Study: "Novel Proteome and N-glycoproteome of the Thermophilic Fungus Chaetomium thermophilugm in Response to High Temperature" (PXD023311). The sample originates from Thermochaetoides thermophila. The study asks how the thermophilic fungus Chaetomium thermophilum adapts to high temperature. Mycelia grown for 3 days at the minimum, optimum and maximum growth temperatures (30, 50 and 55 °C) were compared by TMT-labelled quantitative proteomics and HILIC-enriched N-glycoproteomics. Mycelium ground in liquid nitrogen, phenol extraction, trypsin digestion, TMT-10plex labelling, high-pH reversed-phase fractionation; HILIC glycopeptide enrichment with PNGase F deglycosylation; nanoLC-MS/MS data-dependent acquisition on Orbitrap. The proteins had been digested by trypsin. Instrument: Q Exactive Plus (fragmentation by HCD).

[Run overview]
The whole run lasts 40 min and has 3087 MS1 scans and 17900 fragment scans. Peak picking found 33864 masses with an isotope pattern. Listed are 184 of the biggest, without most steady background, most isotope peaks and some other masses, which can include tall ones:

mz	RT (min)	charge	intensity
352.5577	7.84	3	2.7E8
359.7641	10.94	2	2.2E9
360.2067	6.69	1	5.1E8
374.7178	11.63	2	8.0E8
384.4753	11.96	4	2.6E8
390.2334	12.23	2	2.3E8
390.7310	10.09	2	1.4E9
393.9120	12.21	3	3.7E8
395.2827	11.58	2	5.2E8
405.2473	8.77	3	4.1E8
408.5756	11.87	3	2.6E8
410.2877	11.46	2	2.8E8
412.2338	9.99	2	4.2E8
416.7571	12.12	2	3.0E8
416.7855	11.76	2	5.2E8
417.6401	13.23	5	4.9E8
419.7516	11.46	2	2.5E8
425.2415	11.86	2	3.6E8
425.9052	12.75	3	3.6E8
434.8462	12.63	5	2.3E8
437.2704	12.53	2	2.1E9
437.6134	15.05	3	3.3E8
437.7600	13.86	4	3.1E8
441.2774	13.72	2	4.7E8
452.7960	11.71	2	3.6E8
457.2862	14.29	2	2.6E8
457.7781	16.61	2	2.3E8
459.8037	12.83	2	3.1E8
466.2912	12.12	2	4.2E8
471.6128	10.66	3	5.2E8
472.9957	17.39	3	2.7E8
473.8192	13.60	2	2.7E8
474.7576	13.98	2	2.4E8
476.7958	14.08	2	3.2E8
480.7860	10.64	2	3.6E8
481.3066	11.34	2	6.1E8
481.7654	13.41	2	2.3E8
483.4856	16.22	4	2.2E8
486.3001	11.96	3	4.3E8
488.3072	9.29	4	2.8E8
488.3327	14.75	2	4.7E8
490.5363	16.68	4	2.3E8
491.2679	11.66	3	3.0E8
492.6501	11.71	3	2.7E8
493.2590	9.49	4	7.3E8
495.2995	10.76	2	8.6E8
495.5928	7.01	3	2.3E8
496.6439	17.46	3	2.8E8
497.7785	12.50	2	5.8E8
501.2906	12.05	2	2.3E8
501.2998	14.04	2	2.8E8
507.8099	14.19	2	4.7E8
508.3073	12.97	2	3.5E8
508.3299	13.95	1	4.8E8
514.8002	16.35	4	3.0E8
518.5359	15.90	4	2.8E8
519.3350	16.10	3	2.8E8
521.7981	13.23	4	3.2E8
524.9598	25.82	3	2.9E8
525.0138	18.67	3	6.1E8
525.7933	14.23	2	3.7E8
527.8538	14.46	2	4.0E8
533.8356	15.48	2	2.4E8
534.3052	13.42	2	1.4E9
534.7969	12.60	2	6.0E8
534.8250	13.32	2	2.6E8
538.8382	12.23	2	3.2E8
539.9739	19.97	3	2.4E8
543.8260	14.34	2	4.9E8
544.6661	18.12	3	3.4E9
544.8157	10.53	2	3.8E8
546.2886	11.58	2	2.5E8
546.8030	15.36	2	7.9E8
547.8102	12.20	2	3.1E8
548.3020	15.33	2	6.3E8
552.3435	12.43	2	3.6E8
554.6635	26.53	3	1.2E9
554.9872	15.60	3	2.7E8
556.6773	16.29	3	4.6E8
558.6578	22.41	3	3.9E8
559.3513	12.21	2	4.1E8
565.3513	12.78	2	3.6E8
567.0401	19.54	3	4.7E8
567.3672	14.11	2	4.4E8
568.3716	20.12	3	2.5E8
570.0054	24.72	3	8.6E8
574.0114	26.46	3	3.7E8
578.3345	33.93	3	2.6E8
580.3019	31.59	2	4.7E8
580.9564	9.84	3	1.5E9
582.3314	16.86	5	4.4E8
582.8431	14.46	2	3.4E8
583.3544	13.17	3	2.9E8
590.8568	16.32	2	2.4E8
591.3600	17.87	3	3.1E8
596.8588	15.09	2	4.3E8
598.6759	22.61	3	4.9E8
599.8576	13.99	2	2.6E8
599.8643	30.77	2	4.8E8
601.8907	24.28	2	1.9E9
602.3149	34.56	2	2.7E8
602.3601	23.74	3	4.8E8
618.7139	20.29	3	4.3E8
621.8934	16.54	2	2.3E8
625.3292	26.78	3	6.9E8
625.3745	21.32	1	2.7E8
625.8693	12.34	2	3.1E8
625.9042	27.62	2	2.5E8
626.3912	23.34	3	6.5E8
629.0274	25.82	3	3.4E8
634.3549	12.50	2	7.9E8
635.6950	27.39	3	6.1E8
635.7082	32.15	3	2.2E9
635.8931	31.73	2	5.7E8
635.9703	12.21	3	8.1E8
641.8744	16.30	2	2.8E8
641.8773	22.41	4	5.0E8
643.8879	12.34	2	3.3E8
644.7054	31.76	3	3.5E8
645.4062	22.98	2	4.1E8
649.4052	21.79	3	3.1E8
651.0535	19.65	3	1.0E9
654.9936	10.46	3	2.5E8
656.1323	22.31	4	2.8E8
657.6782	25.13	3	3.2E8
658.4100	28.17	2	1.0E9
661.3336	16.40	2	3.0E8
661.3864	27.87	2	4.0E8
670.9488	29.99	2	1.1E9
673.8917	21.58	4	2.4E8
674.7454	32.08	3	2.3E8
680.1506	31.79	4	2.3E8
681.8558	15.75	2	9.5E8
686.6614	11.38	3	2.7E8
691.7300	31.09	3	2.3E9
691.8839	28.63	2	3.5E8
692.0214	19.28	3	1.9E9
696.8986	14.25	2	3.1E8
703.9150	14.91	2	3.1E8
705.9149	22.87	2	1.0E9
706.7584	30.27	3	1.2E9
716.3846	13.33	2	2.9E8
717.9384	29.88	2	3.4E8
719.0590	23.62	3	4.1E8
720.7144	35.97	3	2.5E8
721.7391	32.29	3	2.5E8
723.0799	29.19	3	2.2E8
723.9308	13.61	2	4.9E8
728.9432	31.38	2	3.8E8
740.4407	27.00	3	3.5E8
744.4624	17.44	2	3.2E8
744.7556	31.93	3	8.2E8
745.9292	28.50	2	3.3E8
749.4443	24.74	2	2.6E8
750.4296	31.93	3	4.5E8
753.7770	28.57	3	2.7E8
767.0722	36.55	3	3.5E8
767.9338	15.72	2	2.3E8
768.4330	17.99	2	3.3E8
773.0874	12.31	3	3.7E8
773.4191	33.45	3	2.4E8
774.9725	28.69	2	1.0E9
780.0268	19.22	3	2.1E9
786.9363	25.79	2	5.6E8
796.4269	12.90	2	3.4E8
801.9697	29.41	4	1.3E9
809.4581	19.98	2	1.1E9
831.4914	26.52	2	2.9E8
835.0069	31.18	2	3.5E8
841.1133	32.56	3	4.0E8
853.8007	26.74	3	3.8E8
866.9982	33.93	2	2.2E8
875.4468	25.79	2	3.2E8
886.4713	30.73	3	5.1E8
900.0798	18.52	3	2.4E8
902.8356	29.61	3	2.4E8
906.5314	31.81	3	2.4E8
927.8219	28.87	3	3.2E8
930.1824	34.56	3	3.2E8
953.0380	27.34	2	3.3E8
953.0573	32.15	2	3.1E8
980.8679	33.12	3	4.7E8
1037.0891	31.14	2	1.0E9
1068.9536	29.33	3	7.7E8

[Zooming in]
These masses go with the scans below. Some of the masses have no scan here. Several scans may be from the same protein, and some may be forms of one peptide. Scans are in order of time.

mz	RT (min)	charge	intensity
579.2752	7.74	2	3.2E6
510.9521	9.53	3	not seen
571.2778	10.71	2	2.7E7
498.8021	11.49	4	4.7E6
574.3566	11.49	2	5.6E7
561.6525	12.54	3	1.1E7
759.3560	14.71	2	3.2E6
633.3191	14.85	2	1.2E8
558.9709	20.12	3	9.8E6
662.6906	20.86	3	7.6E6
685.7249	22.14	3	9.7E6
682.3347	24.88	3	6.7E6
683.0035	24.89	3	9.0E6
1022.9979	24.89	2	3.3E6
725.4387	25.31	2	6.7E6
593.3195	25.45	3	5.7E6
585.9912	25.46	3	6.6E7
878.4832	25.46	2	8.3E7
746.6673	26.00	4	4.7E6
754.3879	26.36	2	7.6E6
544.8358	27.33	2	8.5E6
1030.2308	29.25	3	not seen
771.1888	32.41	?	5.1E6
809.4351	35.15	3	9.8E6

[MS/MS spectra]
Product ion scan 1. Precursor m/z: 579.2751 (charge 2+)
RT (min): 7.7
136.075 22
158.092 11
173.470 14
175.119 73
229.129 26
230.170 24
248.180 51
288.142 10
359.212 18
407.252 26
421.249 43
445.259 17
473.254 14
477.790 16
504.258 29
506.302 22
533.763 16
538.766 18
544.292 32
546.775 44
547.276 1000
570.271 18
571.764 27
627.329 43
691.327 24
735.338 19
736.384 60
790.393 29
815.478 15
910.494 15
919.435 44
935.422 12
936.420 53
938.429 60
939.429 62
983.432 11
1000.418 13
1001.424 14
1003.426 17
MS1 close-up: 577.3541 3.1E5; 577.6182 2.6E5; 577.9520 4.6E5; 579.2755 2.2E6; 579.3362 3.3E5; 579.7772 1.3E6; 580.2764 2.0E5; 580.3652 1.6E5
Ion assignments: {"y1": 175.12, "b1": 359.21, "b2": 473.25, "b3": 544.29, "b4": 691.33, "b6": 983.43, "y1-NH3": 158.09, "y6-CH4SO": 735.34, "b4-CH4SO": 627.33, "b5-CH4SO": 790.39, "b6-CH4SO": 919.44, "a2": 445.26, "parent-CH4SO++": 547.28, "parent-H2O++": 570.27, "Y immonium": 136.08, "whole tag": 230.17}
Top candidate: (+229.16)-ENAM(+15.99)YER (high)

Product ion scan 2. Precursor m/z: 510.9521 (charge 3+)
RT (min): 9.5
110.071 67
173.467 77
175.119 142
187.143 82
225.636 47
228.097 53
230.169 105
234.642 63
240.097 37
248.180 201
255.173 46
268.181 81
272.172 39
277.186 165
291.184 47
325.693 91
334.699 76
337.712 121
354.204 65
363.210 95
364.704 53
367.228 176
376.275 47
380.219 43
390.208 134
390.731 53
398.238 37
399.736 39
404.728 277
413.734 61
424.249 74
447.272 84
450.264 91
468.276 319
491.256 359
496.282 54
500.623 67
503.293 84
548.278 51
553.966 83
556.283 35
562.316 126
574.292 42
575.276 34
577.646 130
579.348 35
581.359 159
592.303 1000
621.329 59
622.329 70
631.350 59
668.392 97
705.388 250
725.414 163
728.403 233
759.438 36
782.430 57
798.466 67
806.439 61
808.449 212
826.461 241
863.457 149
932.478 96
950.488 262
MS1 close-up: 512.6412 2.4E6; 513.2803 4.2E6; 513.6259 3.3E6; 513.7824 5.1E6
Ion assignments: {"y1": 175.12, "y3": 390.21, "y4": 491.26, "y5": 592.30, "y6": 705.39, "y7": 806.44, "y8": 863.46, "y9": 950.49, "b1": 367.23, "b2": 468.28, "b2++": 234.64, "b3": 581.36, "b3++": 291.18, "b4": 668.39, "b4++": 334.70, "b5": 725.41, "b5++": 363.21, "b6": 826.46, "b6++": 413.73, "y5-H2O": 574.29, "y5-NH3": 575.28, "y9-H2O": 932.48, "b2-H2O": 450.26, "b2-H2O++": 225.64, "b4-H2O++": 325.69, "b5-H2O++": 354.20, "b6-H2O": 808.45, "b6-H2O++": 404.73, "b9-H2O++": 562.32, "a6": 798.47, "H immonium": 110.07, "whole tag": 230.17}
Top candidate: (+229.16)-HTLSGTITTSQR (very high)

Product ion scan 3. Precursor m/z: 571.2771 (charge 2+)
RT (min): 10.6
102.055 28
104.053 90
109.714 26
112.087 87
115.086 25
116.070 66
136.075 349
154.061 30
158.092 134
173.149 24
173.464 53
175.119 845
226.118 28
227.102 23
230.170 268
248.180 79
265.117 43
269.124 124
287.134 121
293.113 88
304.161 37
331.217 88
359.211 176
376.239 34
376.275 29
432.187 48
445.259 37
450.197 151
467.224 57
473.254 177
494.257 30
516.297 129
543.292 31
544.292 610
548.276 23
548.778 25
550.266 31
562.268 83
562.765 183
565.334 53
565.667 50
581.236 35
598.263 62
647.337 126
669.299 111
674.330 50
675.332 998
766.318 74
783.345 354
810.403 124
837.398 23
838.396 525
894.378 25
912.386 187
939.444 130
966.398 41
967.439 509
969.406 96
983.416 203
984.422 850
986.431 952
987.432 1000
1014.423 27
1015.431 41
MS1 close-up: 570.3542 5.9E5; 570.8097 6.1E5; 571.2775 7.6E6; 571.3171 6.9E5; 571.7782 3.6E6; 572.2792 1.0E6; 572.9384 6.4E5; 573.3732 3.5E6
Compared with scan 1, this peptide measures about 16.00 Da lighter. The peaks in common include that scan's b1, b2, b3 and y1. Moved by the same mass: scan 1's b4 to 675.33, b6 to 967.44.
Ion assignments: {"y1": 175.12, "y2": 304.16, "y3": 467.22, "y4": 598.26, "y5": 669.30, "y6": 783.35, "b1": 359.21, "b2": 473.25, "b3": 544.29, "b4": 675.33, "b5": 838.40, "b6": 967.44, "y1-NH3": 158.09, "y2-NH3": 287.13, "y3-NH3": 450.20, "y4-NH3": 581.24, "y6-NH3": 766.32, "a1": 331.22, "a2": 445.26, "a3": 516.30, "a4": 647.34, "a5": 810.40, "a6": 939.44, "parent-H2O++": 562.27, "parent-NH3++": 562.77, "YE-CO internal": 265.12, "YE internal": 293.11, "E immonium": 102.06, "M immonium": 104.05, "R-NH3 immonium": 112.09, "Y immonium": 136.08, "whole tag": 230.17}
Top candidate: (+229.16)-ENAMYER (very high)

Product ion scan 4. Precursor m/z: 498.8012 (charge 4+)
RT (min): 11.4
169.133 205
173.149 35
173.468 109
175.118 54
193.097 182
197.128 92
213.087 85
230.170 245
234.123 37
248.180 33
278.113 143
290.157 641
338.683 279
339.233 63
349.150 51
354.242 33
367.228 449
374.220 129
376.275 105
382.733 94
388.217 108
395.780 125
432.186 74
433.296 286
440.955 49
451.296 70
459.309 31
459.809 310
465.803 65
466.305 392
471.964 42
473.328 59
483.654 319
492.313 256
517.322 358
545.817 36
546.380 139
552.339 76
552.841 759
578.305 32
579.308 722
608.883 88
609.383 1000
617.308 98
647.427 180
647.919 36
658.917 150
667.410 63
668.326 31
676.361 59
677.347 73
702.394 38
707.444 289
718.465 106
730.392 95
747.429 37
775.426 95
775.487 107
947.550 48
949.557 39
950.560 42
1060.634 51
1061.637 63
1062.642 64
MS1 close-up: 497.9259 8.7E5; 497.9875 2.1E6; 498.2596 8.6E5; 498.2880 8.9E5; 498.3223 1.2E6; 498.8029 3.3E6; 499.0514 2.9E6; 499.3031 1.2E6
Ion assignments: {"y1": 376.28, "y3++": 395.78, "y4++": 459.81, "y5++": 517.32, "y6++": 552.84, "y7++": 609.38, "y8++": 658.92, "y9++": 707.44, "y9+++": 471.96, "b1": 367.23, "b3": 579.31, "b3++": 290.16, "b4": 676.36, "b4++": 338.68, "b5": 775.43, "b5++": 388.22, "y4-NH3++": 451.30, "a1": 339.23, "a5": 747.43, "PV-CO internal": 169.13, "PV internal": 197.13, "PD internal": 213.09, "whole tag": 230.17}
Top candidate: (+229.16)-HPDPVLADQGK(+229.16)K(+229.16) (high)

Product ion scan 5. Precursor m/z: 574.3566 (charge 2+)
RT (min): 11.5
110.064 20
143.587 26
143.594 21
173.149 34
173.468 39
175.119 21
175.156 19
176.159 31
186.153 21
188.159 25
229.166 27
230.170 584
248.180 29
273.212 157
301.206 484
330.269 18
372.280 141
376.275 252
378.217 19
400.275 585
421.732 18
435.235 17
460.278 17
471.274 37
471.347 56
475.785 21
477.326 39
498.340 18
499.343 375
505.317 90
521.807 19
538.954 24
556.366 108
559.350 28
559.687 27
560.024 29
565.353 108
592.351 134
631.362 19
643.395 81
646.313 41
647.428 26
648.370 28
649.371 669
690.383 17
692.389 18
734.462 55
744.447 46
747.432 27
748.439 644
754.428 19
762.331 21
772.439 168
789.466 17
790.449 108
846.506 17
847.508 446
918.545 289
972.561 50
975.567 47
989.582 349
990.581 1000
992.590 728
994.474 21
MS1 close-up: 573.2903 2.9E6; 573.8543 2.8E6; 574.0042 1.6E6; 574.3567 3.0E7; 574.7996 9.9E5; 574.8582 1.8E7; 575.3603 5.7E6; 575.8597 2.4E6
Ion assignments: none
Top candidate: no confident match

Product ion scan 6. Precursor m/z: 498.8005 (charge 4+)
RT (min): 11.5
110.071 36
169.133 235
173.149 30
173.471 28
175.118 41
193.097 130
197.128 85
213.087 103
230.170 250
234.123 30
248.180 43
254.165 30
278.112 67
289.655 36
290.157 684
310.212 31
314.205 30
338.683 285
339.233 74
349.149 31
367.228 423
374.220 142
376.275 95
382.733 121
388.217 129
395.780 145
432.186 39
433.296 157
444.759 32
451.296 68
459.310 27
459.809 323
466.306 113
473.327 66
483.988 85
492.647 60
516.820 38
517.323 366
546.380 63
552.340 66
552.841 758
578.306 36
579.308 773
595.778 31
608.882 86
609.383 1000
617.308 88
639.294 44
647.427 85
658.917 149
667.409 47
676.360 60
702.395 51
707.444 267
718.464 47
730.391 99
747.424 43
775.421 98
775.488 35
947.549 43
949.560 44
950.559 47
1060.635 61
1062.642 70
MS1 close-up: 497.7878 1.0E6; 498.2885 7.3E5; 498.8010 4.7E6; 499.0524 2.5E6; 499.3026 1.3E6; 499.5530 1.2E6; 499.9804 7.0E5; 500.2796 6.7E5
Same precursor as scan 4 and at about the same time. Shared peaks include scan 4's y1, y3++, y4++, y5++, y6++, y7++, y8++ and y9++.
Ion assignments: {"y1": 376.28, "y3++": 395.78, "y4++": 459.81, "y5++": 517.32, "y6++": 552.84, "y7++": 609.38, "y8++": 658.92, "y9++": 707.44, "b1": 367.23, "b3": 579.31, "b3++": 290.16, "b4": 676.36, "b4++": 338.68, "b5": 775.42, "b5++": 388.22, "b6++": 444.76, "y4-NH3++": 451.30, "a1": 339.23, "PV-CO internal": 169.13, "PV internal": 197.13, "PD internal": 213.09, "PVL internal": 310.21, "H immonium": 110.07, "whole tag": 230.17}
Top candidate: (+229.16)-HPDPVLADQGK(+229.16)K(+229.16) (high)

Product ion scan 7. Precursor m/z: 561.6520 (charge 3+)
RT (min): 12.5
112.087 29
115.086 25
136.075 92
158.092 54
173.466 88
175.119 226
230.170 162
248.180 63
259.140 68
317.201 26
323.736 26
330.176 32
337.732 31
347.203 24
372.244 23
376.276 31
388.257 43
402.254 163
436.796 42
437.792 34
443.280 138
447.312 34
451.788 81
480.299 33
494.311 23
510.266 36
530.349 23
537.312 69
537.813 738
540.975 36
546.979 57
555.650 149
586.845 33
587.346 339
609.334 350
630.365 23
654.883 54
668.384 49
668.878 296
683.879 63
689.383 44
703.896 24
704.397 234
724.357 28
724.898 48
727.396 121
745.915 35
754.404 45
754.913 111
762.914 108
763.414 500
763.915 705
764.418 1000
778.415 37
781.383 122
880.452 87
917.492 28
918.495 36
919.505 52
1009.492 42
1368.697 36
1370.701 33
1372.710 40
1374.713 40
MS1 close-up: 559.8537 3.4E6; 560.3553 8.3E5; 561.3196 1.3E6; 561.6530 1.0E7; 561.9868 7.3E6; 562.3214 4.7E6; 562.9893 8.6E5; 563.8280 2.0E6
Ion assignments: {"y1": 175.12, "y3": 347.20, "y4": 510.27, "y5": 609.33, "y6": 724.36, "y7": 781.38, "y8": 880.45, "y9": 1009.49, "y10++": 683.88, "b1": 317.20, "b2++": 337.73, "b3++": 402.25, "b4++": 451.79, "b5++": 480.30, "b6++": 537.81, "b7++": 587.35, "b8++": 668.88, "b9++": 704.40, "b10++": 754.91, "y1-NH3": 158.09, "y2-NH3": 259.14, "y3-NH3": 330.18, "b10-H2O++": 745.92, "parent-H2O+++": 555.65, "R-NH3 immonium": 112.09, "Y immonium": 136.08, "whole tag": 230.17}
Top candidate: (+229.16)-SK(+229.16)EVGDVYATR (very high)

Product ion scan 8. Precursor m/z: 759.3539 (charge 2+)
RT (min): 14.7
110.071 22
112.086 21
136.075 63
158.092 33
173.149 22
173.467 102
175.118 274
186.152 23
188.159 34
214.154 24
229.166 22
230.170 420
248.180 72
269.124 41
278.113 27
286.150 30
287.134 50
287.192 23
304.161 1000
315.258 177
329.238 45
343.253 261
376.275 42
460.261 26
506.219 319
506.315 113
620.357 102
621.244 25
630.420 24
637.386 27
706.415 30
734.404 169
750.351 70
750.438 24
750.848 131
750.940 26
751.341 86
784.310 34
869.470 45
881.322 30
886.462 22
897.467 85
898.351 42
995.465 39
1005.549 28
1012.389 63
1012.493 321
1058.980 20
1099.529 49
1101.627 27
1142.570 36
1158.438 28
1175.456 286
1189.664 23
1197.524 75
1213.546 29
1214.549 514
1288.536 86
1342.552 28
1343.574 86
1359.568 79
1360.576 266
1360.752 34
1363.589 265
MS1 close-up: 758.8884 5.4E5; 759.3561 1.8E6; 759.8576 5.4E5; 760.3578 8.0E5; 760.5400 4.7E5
Ion assignments: {"y1": 175.12, "y2": 304.16, "y4": 506.22, "y5": 621.24, "y6": 784.31, "y7": 898.35, "y8": 1012.39, "y9": 1175.46, "b1": 343.25, "b2": 506.32, "b3": 620.36, "b4": 734.40, "b5": 897.47, "b6": 1012.49, "b7": 1099.53, "b8": 1214.55, "b9": 1343.57, "y1-NH3": 158.09, "y2-H2O": 286.15, "y2-NH3": 287.13, "y7-NH3": 881.32, "y9-NH3": 1158.44, "b6-NH3": 995.47, "b8-NH3": 1197.52, "a1": 315.26, "a5": 869.47, "parent-H2O++": 750.35, "parent-NH3++": 750.85, "YN internal": 278.11, "R-NH3 immonium": 112.09, "Y immonium": 136.08, "whole tag": 230.17}
Top candidate: (+229.16)-IYNNYDSDER (very high)

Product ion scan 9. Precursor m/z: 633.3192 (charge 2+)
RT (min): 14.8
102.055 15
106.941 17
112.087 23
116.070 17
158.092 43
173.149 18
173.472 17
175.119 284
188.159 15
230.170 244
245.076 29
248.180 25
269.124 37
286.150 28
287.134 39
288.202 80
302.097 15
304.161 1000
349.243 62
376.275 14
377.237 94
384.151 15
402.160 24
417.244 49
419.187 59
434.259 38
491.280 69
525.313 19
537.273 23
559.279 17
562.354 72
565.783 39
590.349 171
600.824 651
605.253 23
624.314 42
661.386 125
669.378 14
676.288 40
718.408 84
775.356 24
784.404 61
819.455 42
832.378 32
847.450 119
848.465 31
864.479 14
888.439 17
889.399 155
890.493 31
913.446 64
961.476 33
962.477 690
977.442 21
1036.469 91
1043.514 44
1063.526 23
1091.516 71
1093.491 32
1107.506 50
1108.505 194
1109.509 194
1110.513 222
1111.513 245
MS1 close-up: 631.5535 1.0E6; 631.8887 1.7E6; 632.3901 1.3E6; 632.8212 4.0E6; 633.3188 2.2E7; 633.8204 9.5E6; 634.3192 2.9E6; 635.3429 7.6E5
Ion assignments: {"y1": 175.12, "y2": 304.16, "y3": 419.19, "y5": 605.25, "y6": 676.29, "y7": 775.36, "y8": 832.38, "y9": 889.40, "b1": 377.24, "b2": 434.26, "b3": 491.28, "b4": 590.35, "b5": 661.39, "b6": 718.41, "b7": 847.45, "b8": 962.48, "b9": 1091.52, "y1-NH3": 158.09, "y2-H2O": 286.15, "y2-NH3": 287.13, "y3-NH3": 402.16, "a1": 349.24, "a4": 562.35, "a7": 819.46, "a9": 1063.53, "parent-H2O++": 624.31, "ED internal": 245.08, "GED internal": 302.10, "E immonium": 102.06, "R-NH3 immonium": 112.09, "whole tag": 230.17}
Top candidate: (+229.16)-FGGVAGEDER (very high)

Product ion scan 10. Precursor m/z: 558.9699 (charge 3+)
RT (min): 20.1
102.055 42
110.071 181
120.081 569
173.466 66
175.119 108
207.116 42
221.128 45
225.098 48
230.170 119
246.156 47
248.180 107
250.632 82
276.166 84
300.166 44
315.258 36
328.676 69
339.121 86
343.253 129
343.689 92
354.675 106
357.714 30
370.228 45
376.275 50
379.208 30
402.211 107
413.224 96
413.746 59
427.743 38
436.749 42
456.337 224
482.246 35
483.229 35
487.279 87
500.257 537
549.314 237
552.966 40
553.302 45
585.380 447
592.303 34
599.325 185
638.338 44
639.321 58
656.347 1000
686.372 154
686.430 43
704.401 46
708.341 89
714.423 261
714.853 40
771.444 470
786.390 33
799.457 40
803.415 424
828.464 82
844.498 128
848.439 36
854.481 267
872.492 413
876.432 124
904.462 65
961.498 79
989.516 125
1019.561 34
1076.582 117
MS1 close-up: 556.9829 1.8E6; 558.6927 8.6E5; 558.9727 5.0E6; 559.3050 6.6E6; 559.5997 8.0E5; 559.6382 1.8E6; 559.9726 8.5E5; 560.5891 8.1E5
Ion assignments: {"y1": 175.12, "y2": 276.17, "y3": 413.22, "y3++": 207.12, "y4": 500.26, "y4++": 250.63, "y5": 599.33, "y5++": 300.17, "y6": 656.35, "y6++": 328.68, "y7": 803.42, "y7++": 402.21, "y8": 904.46, "b1": 343.25, "b2": 456.34, "b3": 585.38, "b4": 714.42, "b5": 771.44, "b6": 872.49, "b7": 1019.56, "b8": 1076.58, "y4-H2O": 482.25, "y4-NH3": 483.23, "y6-H2O": 638.34, "y6-NH3": 639.32, "y7-NH3": 786.39, "b6-H2O": 854.48, "a1": 315.26, "a4": 686.43, "a6": 844.50, "parent-H2O+++": 552.97, "SH internal": 225.10, "E immonium": 102.06, "H immonium": 110.07, "F immonium": 120.08, "whole tag": 230.17, "parent-H2O+++ M+1": 553.30}
Top candidate: (+229.16)-ILEEGTFGVSHTR (very high)

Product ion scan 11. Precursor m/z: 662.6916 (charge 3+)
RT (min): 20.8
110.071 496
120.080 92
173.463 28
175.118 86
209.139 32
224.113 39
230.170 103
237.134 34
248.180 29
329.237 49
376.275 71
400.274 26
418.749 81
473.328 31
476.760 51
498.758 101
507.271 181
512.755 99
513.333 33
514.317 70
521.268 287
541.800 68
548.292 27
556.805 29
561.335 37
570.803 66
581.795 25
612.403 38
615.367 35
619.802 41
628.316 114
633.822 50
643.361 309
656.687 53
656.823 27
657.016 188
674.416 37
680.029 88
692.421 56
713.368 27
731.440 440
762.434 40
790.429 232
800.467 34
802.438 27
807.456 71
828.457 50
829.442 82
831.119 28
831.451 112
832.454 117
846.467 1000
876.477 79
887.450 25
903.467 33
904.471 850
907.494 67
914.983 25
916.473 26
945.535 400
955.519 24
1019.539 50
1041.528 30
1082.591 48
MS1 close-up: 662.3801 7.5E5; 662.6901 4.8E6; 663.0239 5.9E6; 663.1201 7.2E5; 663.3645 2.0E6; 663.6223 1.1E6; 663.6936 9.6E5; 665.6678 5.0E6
Ion assignments: {"y1": 175.12, "y5": 561.34, "y6": 674.42, "y7": 731.44, "y8": 846.47, "y9": 945.54, "y10": 1082.59, "y10++": 541.80, "b1": 329.24, "b2": 400.27, "b3": 514.32, "b4": 643.36, "b5": 790.43, "b6": 904.47, "b7": 1041.53, "b7++": 521.27, "b8++": 570.80, "b9++": 628.32, "b10++": 656.82, "b11++": 713.37, "y8-H2O": 828.46, "y8-NH3": 829.44, "b6-NH3": 887.45, "b7-NH3++": 512.76, "b9-NH3++": 619.80, "a4": 615.37, "a5": 762.43, "a6": 876.48, "parent-H2O+++": 656.69, "parent-NH3+++": 657.02, "HV-CO internal": 209.14, "HV internal": 237.13, "H immonium": 110.07, "F immonium": 120.08, "whole tag": 230.17}
Top candidate: (+229.16)-VANEFNHVN(+0.98)GLTTIAR (very high)

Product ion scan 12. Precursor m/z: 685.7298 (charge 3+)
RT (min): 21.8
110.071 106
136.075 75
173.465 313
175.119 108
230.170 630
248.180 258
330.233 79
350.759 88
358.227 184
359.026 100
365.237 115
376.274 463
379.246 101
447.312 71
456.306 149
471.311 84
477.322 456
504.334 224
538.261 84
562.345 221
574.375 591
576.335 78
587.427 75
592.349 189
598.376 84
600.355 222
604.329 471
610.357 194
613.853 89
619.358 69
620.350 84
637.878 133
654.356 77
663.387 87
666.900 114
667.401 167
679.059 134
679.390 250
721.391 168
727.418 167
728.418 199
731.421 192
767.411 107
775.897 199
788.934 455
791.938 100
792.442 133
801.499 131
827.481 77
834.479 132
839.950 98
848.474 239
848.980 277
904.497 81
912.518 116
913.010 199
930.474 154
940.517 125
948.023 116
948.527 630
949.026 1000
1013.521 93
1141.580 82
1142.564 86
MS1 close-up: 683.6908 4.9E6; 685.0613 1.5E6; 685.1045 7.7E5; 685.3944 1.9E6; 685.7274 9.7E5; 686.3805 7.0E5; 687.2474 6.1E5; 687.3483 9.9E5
Ion assignments: {"y1": 376.27, "y2": 477.32, "y3": 574.38, "y6": 801.50, "b4": 604.33, "b9": 1013.52, "b10": 1141.58, "a4": 576.34, "Y immonium": 136.08, "whole tag": 230.17}
Top candidate: (+229.16)-GGPYPPSGAQLGGIPTK(+229.16) (moderate)

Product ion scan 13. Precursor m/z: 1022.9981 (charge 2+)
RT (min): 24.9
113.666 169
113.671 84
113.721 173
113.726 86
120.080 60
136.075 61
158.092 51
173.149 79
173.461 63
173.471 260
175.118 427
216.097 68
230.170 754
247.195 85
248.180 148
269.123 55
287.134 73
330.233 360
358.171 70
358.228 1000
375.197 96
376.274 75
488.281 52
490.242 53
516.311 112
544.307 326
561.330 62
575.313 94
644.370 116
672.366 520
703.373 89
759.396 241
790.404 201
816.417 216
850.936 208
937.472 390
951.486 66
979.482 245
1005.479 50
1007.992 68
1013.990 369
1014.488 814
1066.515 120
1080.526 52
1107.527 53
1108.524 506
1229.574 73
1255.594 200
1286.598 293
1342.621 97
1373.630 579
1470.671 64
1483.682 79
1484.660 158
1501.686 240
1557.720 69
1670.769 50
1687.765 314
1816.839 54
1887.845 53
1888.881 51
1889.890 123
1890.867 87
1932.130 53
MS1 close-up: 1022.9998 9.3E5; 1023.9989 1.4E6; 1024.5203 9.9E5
Ion assignments: {"y1": 175.12, "y3": 375.20, "y4": 488.28, "y5": 575.31, "y6": 703.37, "y7": 790.40, "y8": 937.47, "y9": 1066.52, "y10": 1229.57, "y11": 1286.60, "y12": 1373.63, "y13": 1501.69, "y14": 1687.77, "b1": 358.23, "b2": 544.31, "b3": 672.37, "b4": 759.40, "b5": 816.42, "b6": 979.48, "b7": 1108.52, "b8": 1255.59, "b9": 1342.62, "b10": 1470.67, "b11": 1557.72, "y1-NH3": 158.09, "y2-NH3": 287.13, "y3-NH3": 358.17, "y13-H2O": 1483.68, "y13-NH3": 1484.66, "a1": 330.23, "a2": 516.31, "a3": 644.37, "a6": 951.49, "a7": 1080.53, "parent-H2O++": 1013.99, "parent-NH3++": 1014.49, "QS internal": 216.10, "F immonium": 120.08, "Y immonium": 136.08, "whole tag": 230.17}
Top candidate: (+229.16)-QWQSGYEFSQSLAER (very high)

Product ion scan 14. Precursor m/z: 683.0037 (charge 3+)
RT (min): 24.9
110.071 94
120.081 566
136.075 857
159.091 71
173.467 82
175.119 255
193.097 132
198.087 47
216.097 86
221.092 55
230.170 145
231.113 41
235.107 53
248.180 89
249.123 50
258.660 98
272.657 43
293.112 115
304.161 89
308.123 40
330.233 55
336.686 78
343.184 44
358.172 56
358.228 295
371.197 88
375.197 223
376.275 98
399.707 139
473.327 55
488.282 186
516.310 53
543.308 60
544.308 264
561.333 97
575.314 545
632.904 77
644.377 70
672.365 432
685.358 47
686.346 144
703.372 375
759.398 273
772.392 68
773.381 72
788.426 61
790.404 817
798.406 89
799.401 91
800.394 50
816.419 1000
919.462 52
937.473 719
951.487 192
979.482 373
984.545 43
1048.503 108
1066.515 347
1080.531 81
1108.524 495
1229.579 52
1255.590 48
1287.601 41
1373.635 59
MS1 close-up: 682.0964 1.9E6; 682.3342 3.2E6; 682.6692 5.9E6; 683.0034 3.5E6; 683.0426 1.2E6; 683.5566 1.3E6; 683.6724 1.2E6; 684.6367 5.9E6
Ion assignments: {"y1": 175.12, "y2": 304.16, "y3": 375.20, "y4": 488.28, "y5": 575.31, "y6": 703.37, "y7": 790.40, "y8": 937.47, "y9": 1066.52, "y10": 1229.58, "y12": 1373.64, "b1": 358.23, "b2": 544.31, "b3": 672.37, "b4": 759.40, "b5": 816.42, "b6": 979.48, "b7": 1108.52, "b8": 1255.59, "y3-NH3": 358.17, "y6-H2O": 685.36, "y6-NH3": 686.35, "y6-H2O++": 343.18, "y7-H2O": 772.39, "y7-NH3": 773.38, "y8-H2O": 919.46, "y9-H2O": 1048.50, "b5-H2O": 798.41, "a1": 330.23, "a2": 516.31, "a3": 644.38, "a5": 788.43, "a6": 951.49, "a7": 1080.53, "GY-CO internal": 193.10, "QS-H2O internal": 198.09, "QS internal": 216.10, "GY internal": 221.09, "FS internal": 235.11, "YE internal": 293.11, "SGY internal": 308.12, "F immonium": 120.08, "Y immonium": 136.08, "W immonium": 159.09, "whole tag": 230.17}
Top candidate: (+229.16)-QWQSGYEFSQSLAER selected as M+2 (very high)

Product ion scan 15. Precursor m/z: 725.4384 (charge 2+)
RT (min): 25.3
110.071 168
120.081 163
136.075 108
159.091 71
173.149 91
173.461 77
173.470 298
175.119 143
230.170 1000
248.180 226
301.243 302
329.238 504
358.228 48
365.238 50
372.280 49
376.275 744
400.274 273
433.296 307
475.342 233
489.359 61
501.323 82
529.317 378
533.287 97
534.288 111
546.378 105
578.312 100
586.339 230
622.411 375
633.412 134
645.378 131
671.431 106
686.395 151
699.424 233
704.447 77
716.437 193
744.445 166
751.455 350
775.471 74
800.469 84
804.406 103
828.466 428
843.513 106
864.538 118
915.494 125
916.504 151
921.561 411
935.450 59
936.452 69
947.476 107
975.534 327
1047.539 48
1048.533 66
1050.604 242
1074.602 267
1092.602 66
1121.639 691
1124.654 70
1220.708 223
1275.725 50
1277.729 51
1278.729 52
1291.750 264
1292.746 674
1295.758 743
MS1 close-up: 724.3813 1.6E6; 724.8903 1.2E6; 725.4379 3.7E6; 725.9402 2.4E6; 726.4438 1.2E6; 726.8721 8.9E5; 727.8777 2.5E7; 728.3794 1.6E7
Ion assignments: {"y1": 376.28, "y2": 475.34, "y3": 622.41, "y4": 751.46, "y5": 864.54, "y6": 921.56, "y7": 1050.60, "y8": 1121.64, "b1": 329.24, "b2": 400.27, "b3": 529.32, "b4": 586.34, "b5": 699.42, "b6": 828.47, "b7": 975.53, "b8": 1074.60, "a1": 301.24, "a2": 372.28, "a3": 501.32, "a5": 671.43, "a6": 800.47, "parent-H2O++": 716.44, "F immonium": 120.08, "whole tag": 230.17}
Top candidate: (+229.16)-VAEGIEFVK(+229.16) (very high)

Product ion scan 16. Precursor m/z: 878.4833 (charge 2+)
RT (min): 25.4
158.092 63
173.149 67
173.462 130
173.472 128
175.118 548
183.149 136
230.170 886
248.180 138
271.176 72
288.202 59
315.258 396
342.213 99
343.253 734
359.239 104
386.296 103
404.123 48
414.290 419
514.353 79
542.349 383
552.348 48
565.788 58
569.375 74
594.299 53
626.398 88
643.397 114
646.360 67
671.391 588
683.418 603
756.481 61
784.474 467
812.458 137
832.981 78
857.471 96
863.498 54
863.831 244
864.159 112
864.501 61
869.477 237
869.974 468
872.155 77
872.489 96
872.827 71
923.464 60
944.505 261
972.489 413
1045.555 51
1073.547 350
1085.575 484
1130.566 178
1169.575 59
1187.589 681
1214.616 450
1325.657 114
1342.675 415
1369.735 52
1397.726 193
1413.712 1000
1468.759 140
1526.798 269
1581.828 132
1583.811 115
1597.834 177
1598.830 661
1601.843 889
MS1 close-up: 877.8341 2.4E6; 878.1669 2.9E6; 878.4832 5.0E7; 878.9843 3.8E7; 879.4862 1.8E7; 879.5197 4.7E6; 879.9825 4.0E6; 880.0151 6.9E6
Ion assignments: {"y1": 175.12, "y2": 288.20, "y3": 359.24, "y5": 569.38, "y6": 626.40, "y7": 683.42, "y7++": 342.21, "y8": 812.46, "y9": 972.49, "y10": 1085.58, "y11": 1214.62, "y12": 1342.68, "y13": 1413.71, "b1": 343.25, "b2": 414.29, "b3": 542.35, "b4": 671.39, "b5": 784.47, "b6": 944.51, "b7": 1073.55, "b8": 1130.57, "b9": 1187.59, "b11": 1397.73, "b12": 1468.76, "y1-NH3": 158.09, "y2-NH3": 271.18, "y5-NH3": 552.35, "y12-NH3": 1325.66, "b9-H2O": 1169.58, "a1": 315.26, "a2": 386.30, "a3": 514.35, "a4": 643.40, "a5": 756.48, "a7": 1045.56, "a11": 1369.74, "parent-H2O++": 869.48, "parent-NH3++": 869.97, "C(+57.02)EGG internal": 404.12, "whole tag": 230.17}
Top candidate: (+229.16)-LAQEIC(+57.02)EGGPIAIR (very high)

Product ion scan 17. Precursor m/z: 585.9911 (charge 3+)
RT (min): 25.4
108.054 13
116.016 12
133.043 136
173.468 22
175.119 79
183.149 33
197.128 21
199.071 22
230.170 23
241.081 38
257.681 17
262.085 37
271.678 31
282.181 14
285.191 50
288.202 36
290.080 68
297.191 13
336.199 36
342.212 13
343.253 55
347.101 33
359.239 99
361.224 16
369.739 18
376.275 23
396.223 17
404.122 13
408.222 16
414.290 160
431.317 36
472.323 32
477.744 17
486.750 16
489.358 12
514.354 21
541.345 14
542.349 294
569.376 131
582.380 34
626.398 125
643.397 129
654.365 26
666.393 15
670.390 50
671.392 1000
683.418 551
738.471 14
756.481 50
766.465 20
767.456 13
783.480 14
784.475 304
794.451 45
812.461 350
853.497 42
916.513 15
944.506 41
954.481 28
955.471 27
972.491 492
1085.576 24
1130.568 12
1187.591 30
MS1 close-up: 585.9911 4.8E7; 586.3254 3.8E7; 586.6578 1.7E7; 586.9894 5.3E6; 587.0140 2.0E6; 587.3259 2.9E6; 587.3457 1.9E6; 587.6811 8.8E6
The same neutral mass as scan 16, at another charge and at about the same time. Shared peaks include that scan's y3, y5, y6, y7, y7++, y8, y9 and y10.
Ion assignments: {"y1": 175.12, "y2": 288.20, "y3": 359.24, "y4": 472.32, "y5": 569.38, "y5++": 285.19, "y6": 626.40, "y7": 683.42, "y7++": 342.21, "y8": 812.46, "y9": 972.49, "y9++": 486.75, "y10": 1085.58, "b1": 343.25, "b2": 414.29, "b3": 542.35, "b4": 671.39, "b5": 784.48, "b6": 944.51, "b8": 1130.57, "b9": 1187.59, "y7-NH3": 666.39, "y8-H2O": 794.45, "y9-H2O": 954.48, "y9-NH3": 955.47, "y9-H2O++": 477.74, "b4-NH3": 654.37, "b5-H2O": 766.47, "a3": 514.35, "a4": 643.40, "a5": 756.48, "a6": 916.51, "C(+57.02)E-CO internal": 262.09, "PIA internal": 282.18, "C(+57.02)E internal": 290.08, "C(+57.02)EG internal": 347.10, "C(+57.02)EGG internal": 404.12, "C(cam) immonium": 133.04, "whole tag": 230.17}
Top candidate: (+229.16)-LAQEIC(+57.02)EGGPIAIR (very high)

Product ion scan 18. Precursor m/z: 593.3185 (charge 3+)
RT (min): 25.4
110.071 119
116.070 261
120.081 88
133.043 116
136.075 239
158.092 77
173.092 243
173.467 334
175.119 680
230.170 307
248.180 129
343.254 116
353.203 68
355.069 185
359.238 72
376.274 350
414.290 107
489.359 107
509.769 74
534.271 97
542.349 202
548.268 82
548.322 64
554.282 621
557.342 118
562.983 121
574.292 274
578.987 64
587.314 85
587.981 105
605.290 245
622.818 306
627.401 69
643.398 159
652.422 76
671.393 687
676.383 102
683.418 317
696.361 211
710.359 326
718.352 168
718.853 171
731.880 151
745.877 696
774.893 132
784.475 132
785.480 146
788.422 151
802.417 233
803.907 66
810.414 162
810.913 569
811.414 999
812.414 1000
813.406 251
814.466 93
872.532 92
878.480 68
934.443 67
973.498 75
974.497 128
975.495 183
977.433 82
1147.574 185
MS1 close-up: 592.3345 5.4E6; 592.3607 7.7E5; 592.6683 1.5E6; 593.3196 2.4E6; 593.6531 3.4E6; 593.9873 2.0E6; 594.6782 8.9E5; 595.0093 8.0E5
Compared with scan 16, the neutral mass is about 21.98 Da heavier. The peaks in common include scan 16's b1, b2, b3, b4, b5, y1, y3 and y7.
Ion assignments: {"y1": 175.12, "y3": 359.24, "y7": 683.42, "y10++": 554.28, "y13++": 718.35, "b1": 343.25, "b2": 414.29, "b3": 542.35, "b4": 671.39, "b5": 784.48, "y1-NH3": 158.09, "a4": 643.40, "parent-H2O+++": 587.31, "C(cam) immonium": 133.04, "whole tag": 230.17, "y13++ M+1": 718.85}
Top candidate: (+229.16)-LAQEIC(+57.02)EGGPIAIR with a sodium ion in place of a proton (+21.982 Da); the site is not settled (high)

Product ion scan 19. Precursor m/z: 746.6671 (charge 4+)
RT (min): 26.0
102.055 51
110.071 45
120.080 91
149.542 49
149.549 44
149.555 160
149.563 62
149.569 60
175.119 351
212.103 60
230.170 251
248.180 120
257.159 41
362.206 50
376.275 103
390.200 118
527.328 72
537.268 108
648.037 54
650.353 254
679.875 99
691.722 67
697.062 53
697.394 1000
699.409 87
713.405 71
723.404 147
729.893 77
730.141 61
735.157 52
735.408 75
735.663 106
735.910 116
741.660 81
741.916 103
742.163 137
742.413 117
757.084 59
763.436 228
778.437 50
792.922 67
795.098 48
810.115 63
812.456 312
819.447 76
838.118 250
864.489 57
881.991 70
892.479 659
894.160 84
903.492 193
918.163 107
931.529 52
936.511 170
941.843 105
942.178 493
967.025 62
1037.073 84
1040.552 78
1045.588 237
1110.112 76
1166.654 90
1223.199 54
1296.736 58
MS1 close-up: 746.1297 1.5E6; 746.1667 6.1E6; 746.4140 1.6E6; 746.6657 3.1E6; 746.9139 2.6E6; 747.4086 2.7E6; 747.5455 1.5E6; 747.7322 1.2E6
Ion assignments: {"y1": 175.12, "y5": 527.33, "y6": 713.41, "y9": 1040.55, "y10++": 699.41, "y12++": 812.46, "y16++": 1045.59, "y16+++": 697.39, "y17++": 1110.11, "y18++": 1166.65, "y19++": 1223.20, "y20++": 1296.74, "b1": 390.20, "b2": 537.27, "b3": 650.35, "b4": 763.44, "b5": 892.48, "b9++": 679.88, "b11++": 792.92, "b12+++": 648.04, "b14+++": 723.40, "b15+++": 757.08, "b17+++": 838.12, "b19+++": 903.49, "b20+++": 936.51, "y2-NH3": 257.16, "y13-NH3++": 881.99, "y14-NH3++": 931.53, "y16-NH3++": 1037.07, "a1": 362.21, "a5": 864.49, "parent-H2O++++": 741.66, "parent-NH3++++": 741.92, "PN internal": 212.10, "E immonium": 102.06, "F immonium": 120.08, "whole tag": 230.17, "parent-NH3++++ M+1": 742.16, "parent-NH3++++ M+2": 742.41}
Top candidate: (+229.16)-C(+57.02)FLLEPNVRPEK(+229.16)PETWGPVVR selected as M+2 (very high)

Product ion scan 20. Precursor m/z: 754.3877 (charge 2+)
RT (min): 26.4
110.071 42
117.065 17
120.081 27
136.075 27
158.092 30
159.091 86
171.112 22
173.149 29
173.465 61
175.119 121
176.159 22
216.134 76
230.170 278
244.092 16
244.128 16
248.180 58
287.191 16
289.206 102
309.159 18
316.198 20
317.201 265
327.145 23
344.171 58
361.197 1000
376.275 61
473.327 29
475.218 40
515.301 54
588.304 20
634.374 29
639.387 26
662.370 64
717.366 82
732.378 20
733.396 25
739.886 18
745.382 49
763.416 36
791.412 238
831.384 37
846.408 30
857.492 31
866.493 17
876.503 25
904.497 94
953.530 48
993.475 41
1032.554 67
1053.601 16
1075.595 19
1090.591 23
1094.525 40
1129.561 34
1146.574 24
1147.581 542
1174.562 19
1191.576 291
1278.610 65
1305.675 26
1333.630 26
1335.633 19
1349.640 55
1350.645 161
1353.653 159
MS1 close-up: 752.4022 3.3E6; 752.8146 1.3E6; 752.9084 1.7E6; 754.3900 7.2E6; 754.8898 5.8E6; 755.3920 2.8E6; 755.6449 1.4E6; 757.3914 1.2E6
Ion assignments: {"y1": 175.12, "y2": 361.20, "y5": 717.37, "y6": 846.41, "y7": 993.48, "y8": 1094.53, "y9": 1191.58, "b1": 317.20, "b3": 515.30, "b4": 662.37, "b5": 791.41, "b6": 904.50, "b7": 1032.55, "b8": 1147.58, "y1-NH3": 158.09, "y2-NH3": 344.17, "b8-H2O": 1129.56, "a1": 289.21, "a4": 634.37, "a5": 763.42, "a6": 876.50, "parent-H2O++": 745.38, "QD internal": 244.09, "PTFE internal": 475.22, "PTFEI internal": 588.30, "F immonium": 120.08, "W immonium": 159.09, "whole tag": 230.17}
Top candidate: (+229.16)-SPTFEIQDWR (very high)

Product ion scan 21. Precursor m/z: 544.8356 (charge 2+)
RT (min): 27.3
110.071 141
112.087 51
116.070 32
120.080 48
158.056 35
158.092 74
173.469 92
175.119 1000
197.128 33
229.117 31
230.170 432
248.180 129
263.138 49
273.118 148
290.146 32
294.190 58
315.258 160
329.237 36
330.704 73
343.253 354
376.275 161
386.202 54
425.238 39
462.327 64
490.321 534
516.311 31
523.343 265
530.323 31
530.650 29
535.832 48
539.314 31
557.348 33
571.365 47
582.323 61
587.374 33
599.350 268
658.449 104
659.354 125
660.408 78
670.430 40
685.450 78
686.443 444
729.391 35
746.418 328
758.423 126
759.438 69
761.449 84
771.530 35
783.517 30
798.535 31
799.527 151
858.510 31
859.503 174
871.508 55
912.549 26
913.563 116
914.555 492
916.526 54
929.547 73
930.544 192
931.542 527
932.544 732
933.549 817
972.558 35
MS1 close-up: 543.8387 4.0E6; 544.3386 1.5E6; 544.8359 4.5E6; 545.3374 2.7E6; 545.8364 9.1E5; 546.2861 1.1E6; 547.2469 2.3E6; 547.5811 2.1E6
Ion assignments: {"y1": 175.12, "y2": 290.15, "y5": 599.35, "y6": 746.42, "b1": 343.25, "b2": 490.32, "b3": 587.37, "b4": 686.44, "b5": 799.53, "b6": 914.56, "y1-NH3": 158.09, "y2-NH3": 273.12, "y3-NH3": 386.20, "y5-NH3": 582.32, "y6-NH3": 729.39, "a1": 315.26, "a2": 462.33, "a4": 658.45, "a5": 771.53, "parent-H2O++": 535.83, "PV internal": 197.13, "ID internal": 229.12, "PVID internal": 425.24, "R-NH3 immonium": 112.09, "F immonium": 120.08, "whole tag": 230.17}
Top candidate: (+229.16)-LFPVIDR (very high)

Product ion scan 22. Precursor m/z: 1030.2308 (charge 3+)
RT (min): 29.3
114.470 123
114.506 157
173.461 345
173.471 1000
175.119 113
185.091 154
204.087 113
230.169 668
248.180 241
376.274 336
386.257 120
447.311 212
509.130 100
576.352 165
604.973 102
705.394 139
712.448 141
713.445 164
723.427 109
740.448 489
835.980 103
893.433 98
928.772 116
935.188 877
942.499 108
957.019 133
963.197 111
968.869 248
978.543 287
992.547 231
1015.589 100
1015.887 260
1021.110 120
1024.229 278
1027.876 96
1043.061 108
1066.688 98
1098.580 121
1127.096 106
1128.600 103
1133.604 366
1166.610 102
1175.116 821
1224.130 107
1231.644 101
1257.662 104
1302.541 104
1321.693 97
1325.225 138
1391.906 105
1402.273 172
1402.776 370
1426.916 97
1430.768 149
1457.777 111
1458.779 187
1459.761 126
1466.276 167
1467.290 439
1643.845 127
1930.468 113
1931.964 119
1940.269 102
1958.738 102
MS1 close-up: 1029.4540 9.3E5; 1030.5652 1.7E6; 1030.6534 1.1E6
Ion assignments: {"y1": 376.27, "y2": 447.31, "y3": 576.35, "y4": 705.39, "y7": 1133.60, "y13": 1643.85, "y15++": 957.02, "y20++": 1175.12, "y22++": 1402.27, "y22+++": 935.19, "y23+++": 968.87, "y24+++": 992.55, "b2": 185.09, "b5": 740.45, "b12++": 723.43, "b15++": 835.98, "b18++": 978.54, "b19++": 1043.06, "b23++": 1321.69, "y20-NH3++": 1166.61, "b20-H2O++": 1127.10, "a5": 712.45, "parent-H2O+++": 1024.23, "whole tag": 230.17, "y22++ M+1": 1402.78}
Top candidate: (+42.01)-AATPK(+229.16)PGPANLRPGAGLDEWLEEAK(+229.16) (very high)

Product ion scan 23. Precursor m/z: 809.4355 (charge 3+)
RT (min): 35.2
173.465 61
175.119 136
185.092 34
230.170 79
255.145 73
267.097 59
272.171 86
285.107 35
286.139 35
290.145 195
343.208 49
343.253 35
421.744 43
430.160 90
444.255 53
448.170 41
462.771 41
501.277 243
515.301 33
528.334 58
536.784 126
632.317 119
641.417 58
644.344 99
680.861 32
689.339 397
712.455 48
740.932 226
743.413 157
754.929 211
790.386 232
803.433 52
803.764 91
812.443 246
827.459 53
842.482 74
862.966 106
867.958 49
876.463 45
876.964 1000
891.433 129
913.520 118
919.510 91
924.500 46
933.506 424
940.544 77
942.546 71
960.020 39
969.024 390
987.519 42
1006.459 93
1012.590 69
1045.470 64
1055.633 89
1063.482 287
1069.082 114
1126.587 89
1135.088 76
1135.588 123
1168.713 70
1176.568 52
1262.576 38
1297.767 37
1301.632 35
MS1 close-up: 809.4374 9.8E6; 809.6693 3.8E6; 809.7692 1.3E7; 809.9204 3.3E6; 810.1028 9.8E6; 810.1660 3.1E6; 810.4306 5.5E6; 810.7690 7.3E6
Ion assignments: {"y1": 175.12, "y2": 290.15, "y6++": 536.78, "y8": 1301.63, "b3": 515.30, "b4": 644.34, "b5": 743.41, "b6": 842.48, "b7": 913.52, "b8": 1012.59, "b15++": 1069.08, "b16++": 1126.59, "parent-H2O+++": 803.43, "parent-NH3+++": 803.76, "whole tag": 230.17}
Top candidate: (+229.16)-GVEEVVAVINDFYK(+229.16)DDR (very high)

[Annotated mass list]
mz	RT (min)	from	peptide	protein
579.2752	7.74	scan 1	(+229.16)-ENAM(+15.99)YER	Uncharacterized protein (G0S2X0)
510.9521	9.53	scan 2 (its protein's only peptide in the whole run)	(+229.16)-HTLSGTITTSQR	Protein YIP (G0S8H8) (rests on one peptide)
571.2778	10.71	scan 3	(+229.16)-ENAMYER	Uncharacterized protein (G0S2X0)
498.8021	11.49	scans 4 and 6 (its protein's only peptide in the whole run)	(+229.16)-HPDPVLADQGK(+229.16)K(+229.16)	TRM5 (rests on one peptide)
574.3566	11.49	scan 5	unlabelled	-
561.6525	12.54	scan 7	(+229.16)-SK(+229.16)EVGDVYATR	26S proteasome regulatory subunit-like protein (G0S2A0)
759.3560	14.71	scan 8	(+229.16)-IYNNYDSDER	Raptor N-terminal CASPase-like domain-containing protein (G0S1S2)
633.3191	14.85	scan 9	(+229.16)-FGGVAGEDER	Uncharacterized protein (G0S2X0)
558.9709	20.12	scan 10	(+229.16)-ILEEGTFGVSHTR	GPI ethanolamine phosphate transferase 1 (G0S637)
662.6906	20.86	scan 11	(+229.16)-VANEFNHVN(+0.98)GLTTIAR	Serine/threonine-protein phosphatase (G0RZ82)
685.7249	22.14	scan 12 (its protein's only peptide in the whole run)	(+229.16)-GGPYPPSGAQLGGIPTK(+229.16) (uncertain)	DUF7702 domain-containing protein (G0S9T9), if the peptide is right (rests on one peptide)
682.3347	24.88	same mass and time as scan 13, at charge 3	(+229.16)-QWQSGYEFSQSLAER	26S proteasome regulatory subunit-like protein (G0S2A0)
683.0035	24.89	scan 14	(+229.16)-QWQSGYEFSQSLAER selected as M+2	26S proteasome regulatory subunit-like protein (G0S2A0)
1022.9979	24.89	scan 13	(+229.16)-QWQSGYEFSQSLAER	26S proteasome regulatory subunit-like protein (G0S2A0)
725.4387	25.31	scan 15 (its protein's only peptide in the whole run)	(+229.16)-VAEGIEFVK(+229.16)	Peptidyl-prolyl cis-trans isomerase-like 1 (G0SES0) (rests on one peptide)
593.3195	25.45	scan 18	(+229.16)-LAQEIC(+57.02)EGGPIAIR plus a sodium ion in place of a proton (+21.982 Da), site not determined	Uncharacterized protein (G0S2X0)
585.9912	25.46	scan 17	(+229.16)-LAQEIC(+57.02)EGGPIAIR	Uncharacterized protein (G0S2X0)
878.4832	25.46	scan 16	(+229.16)-LAQEIC(+57.02)EGGPIAIR	Uncharacterized protein (G0S2X0)
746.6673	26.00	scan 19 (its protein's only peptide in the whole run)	(+229.16)-C(+57.02)FLLEPNVRPEK(+229.16)PETWGPVVR selected as M+2	TRM5 (rests on one peptide)
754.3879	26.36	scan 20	(+229.16)-SPTFEIQDWR	Raptor N-terminal CASPase-like domain-containing protein (G0S1S2)
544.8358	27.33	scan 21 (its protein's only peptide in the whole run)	(+229.16)-LFPVIDR	uS12 prolyl 3,4-dihydroxylase (G0RZI8) (rests on one peptide)
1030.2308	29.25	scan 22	(+42.01)-AATPK(+229.16)PGPANLRPGAGLDEWLEEAK(+229.16)	Serine/threonine-protein phosphatase (G0RZ82)
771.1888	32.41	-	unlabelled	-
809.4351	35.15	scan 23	(+229.16)-GVEEVVAVINDFYK(+229.16)DDR	GPI ethanolamine phosphate transferase 1 (G0S637)

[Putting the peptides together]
- Scans 1, 3, 9, 16, 17 and 18: 3 peptides of Uncharacterized protein (CTHT_0018780, G0S2X0, Chaetomium thermophilum). These scans cover residues 112-121, 298-311 and 325-331 of its 485 residues.
- Scans 4, 6 and 19: 2 peptides of tRNA (guanine(37)-N1)-methyltransferase (TRM5, G0SEU7, Chaetomium thermophilum). These scans cover residues 443-475 of its 903 residues.
- Scans 7, 13 and 14: 2 peptides of 26S proteasome regulatory subunit-like protein (CTHT_0016490, G0S2A0, Chaetomium thermophilum). These scans cover residues 206-220 and 495-505 of its 574 residues.
- Scans 8 and 20: 2 peptides of Raptor N-terminal CASPase-like domain-containing protein (CTHT_0014610, G0S1S2, Chaetomium thermophilum). These scans cover residues 240-249 and 1256-1265 of its 1504 residues.
- Scans 10 and 23: 2 peptides of GPI ethanolamine phosphate transferase 1 (CTHT_0034050, G0S637, Chaetomium thermophilum). These scans cover residues 96-108 and 255-271 of its 918 residues.
- Scans 11 and 22: 2 peptides of Serine/threonine-protein phosphatase (CTHT_0002040, G0RZ82, Chaetomium thermophilum). These scans cover residues 2-26 and 300-315 of its 407 residues.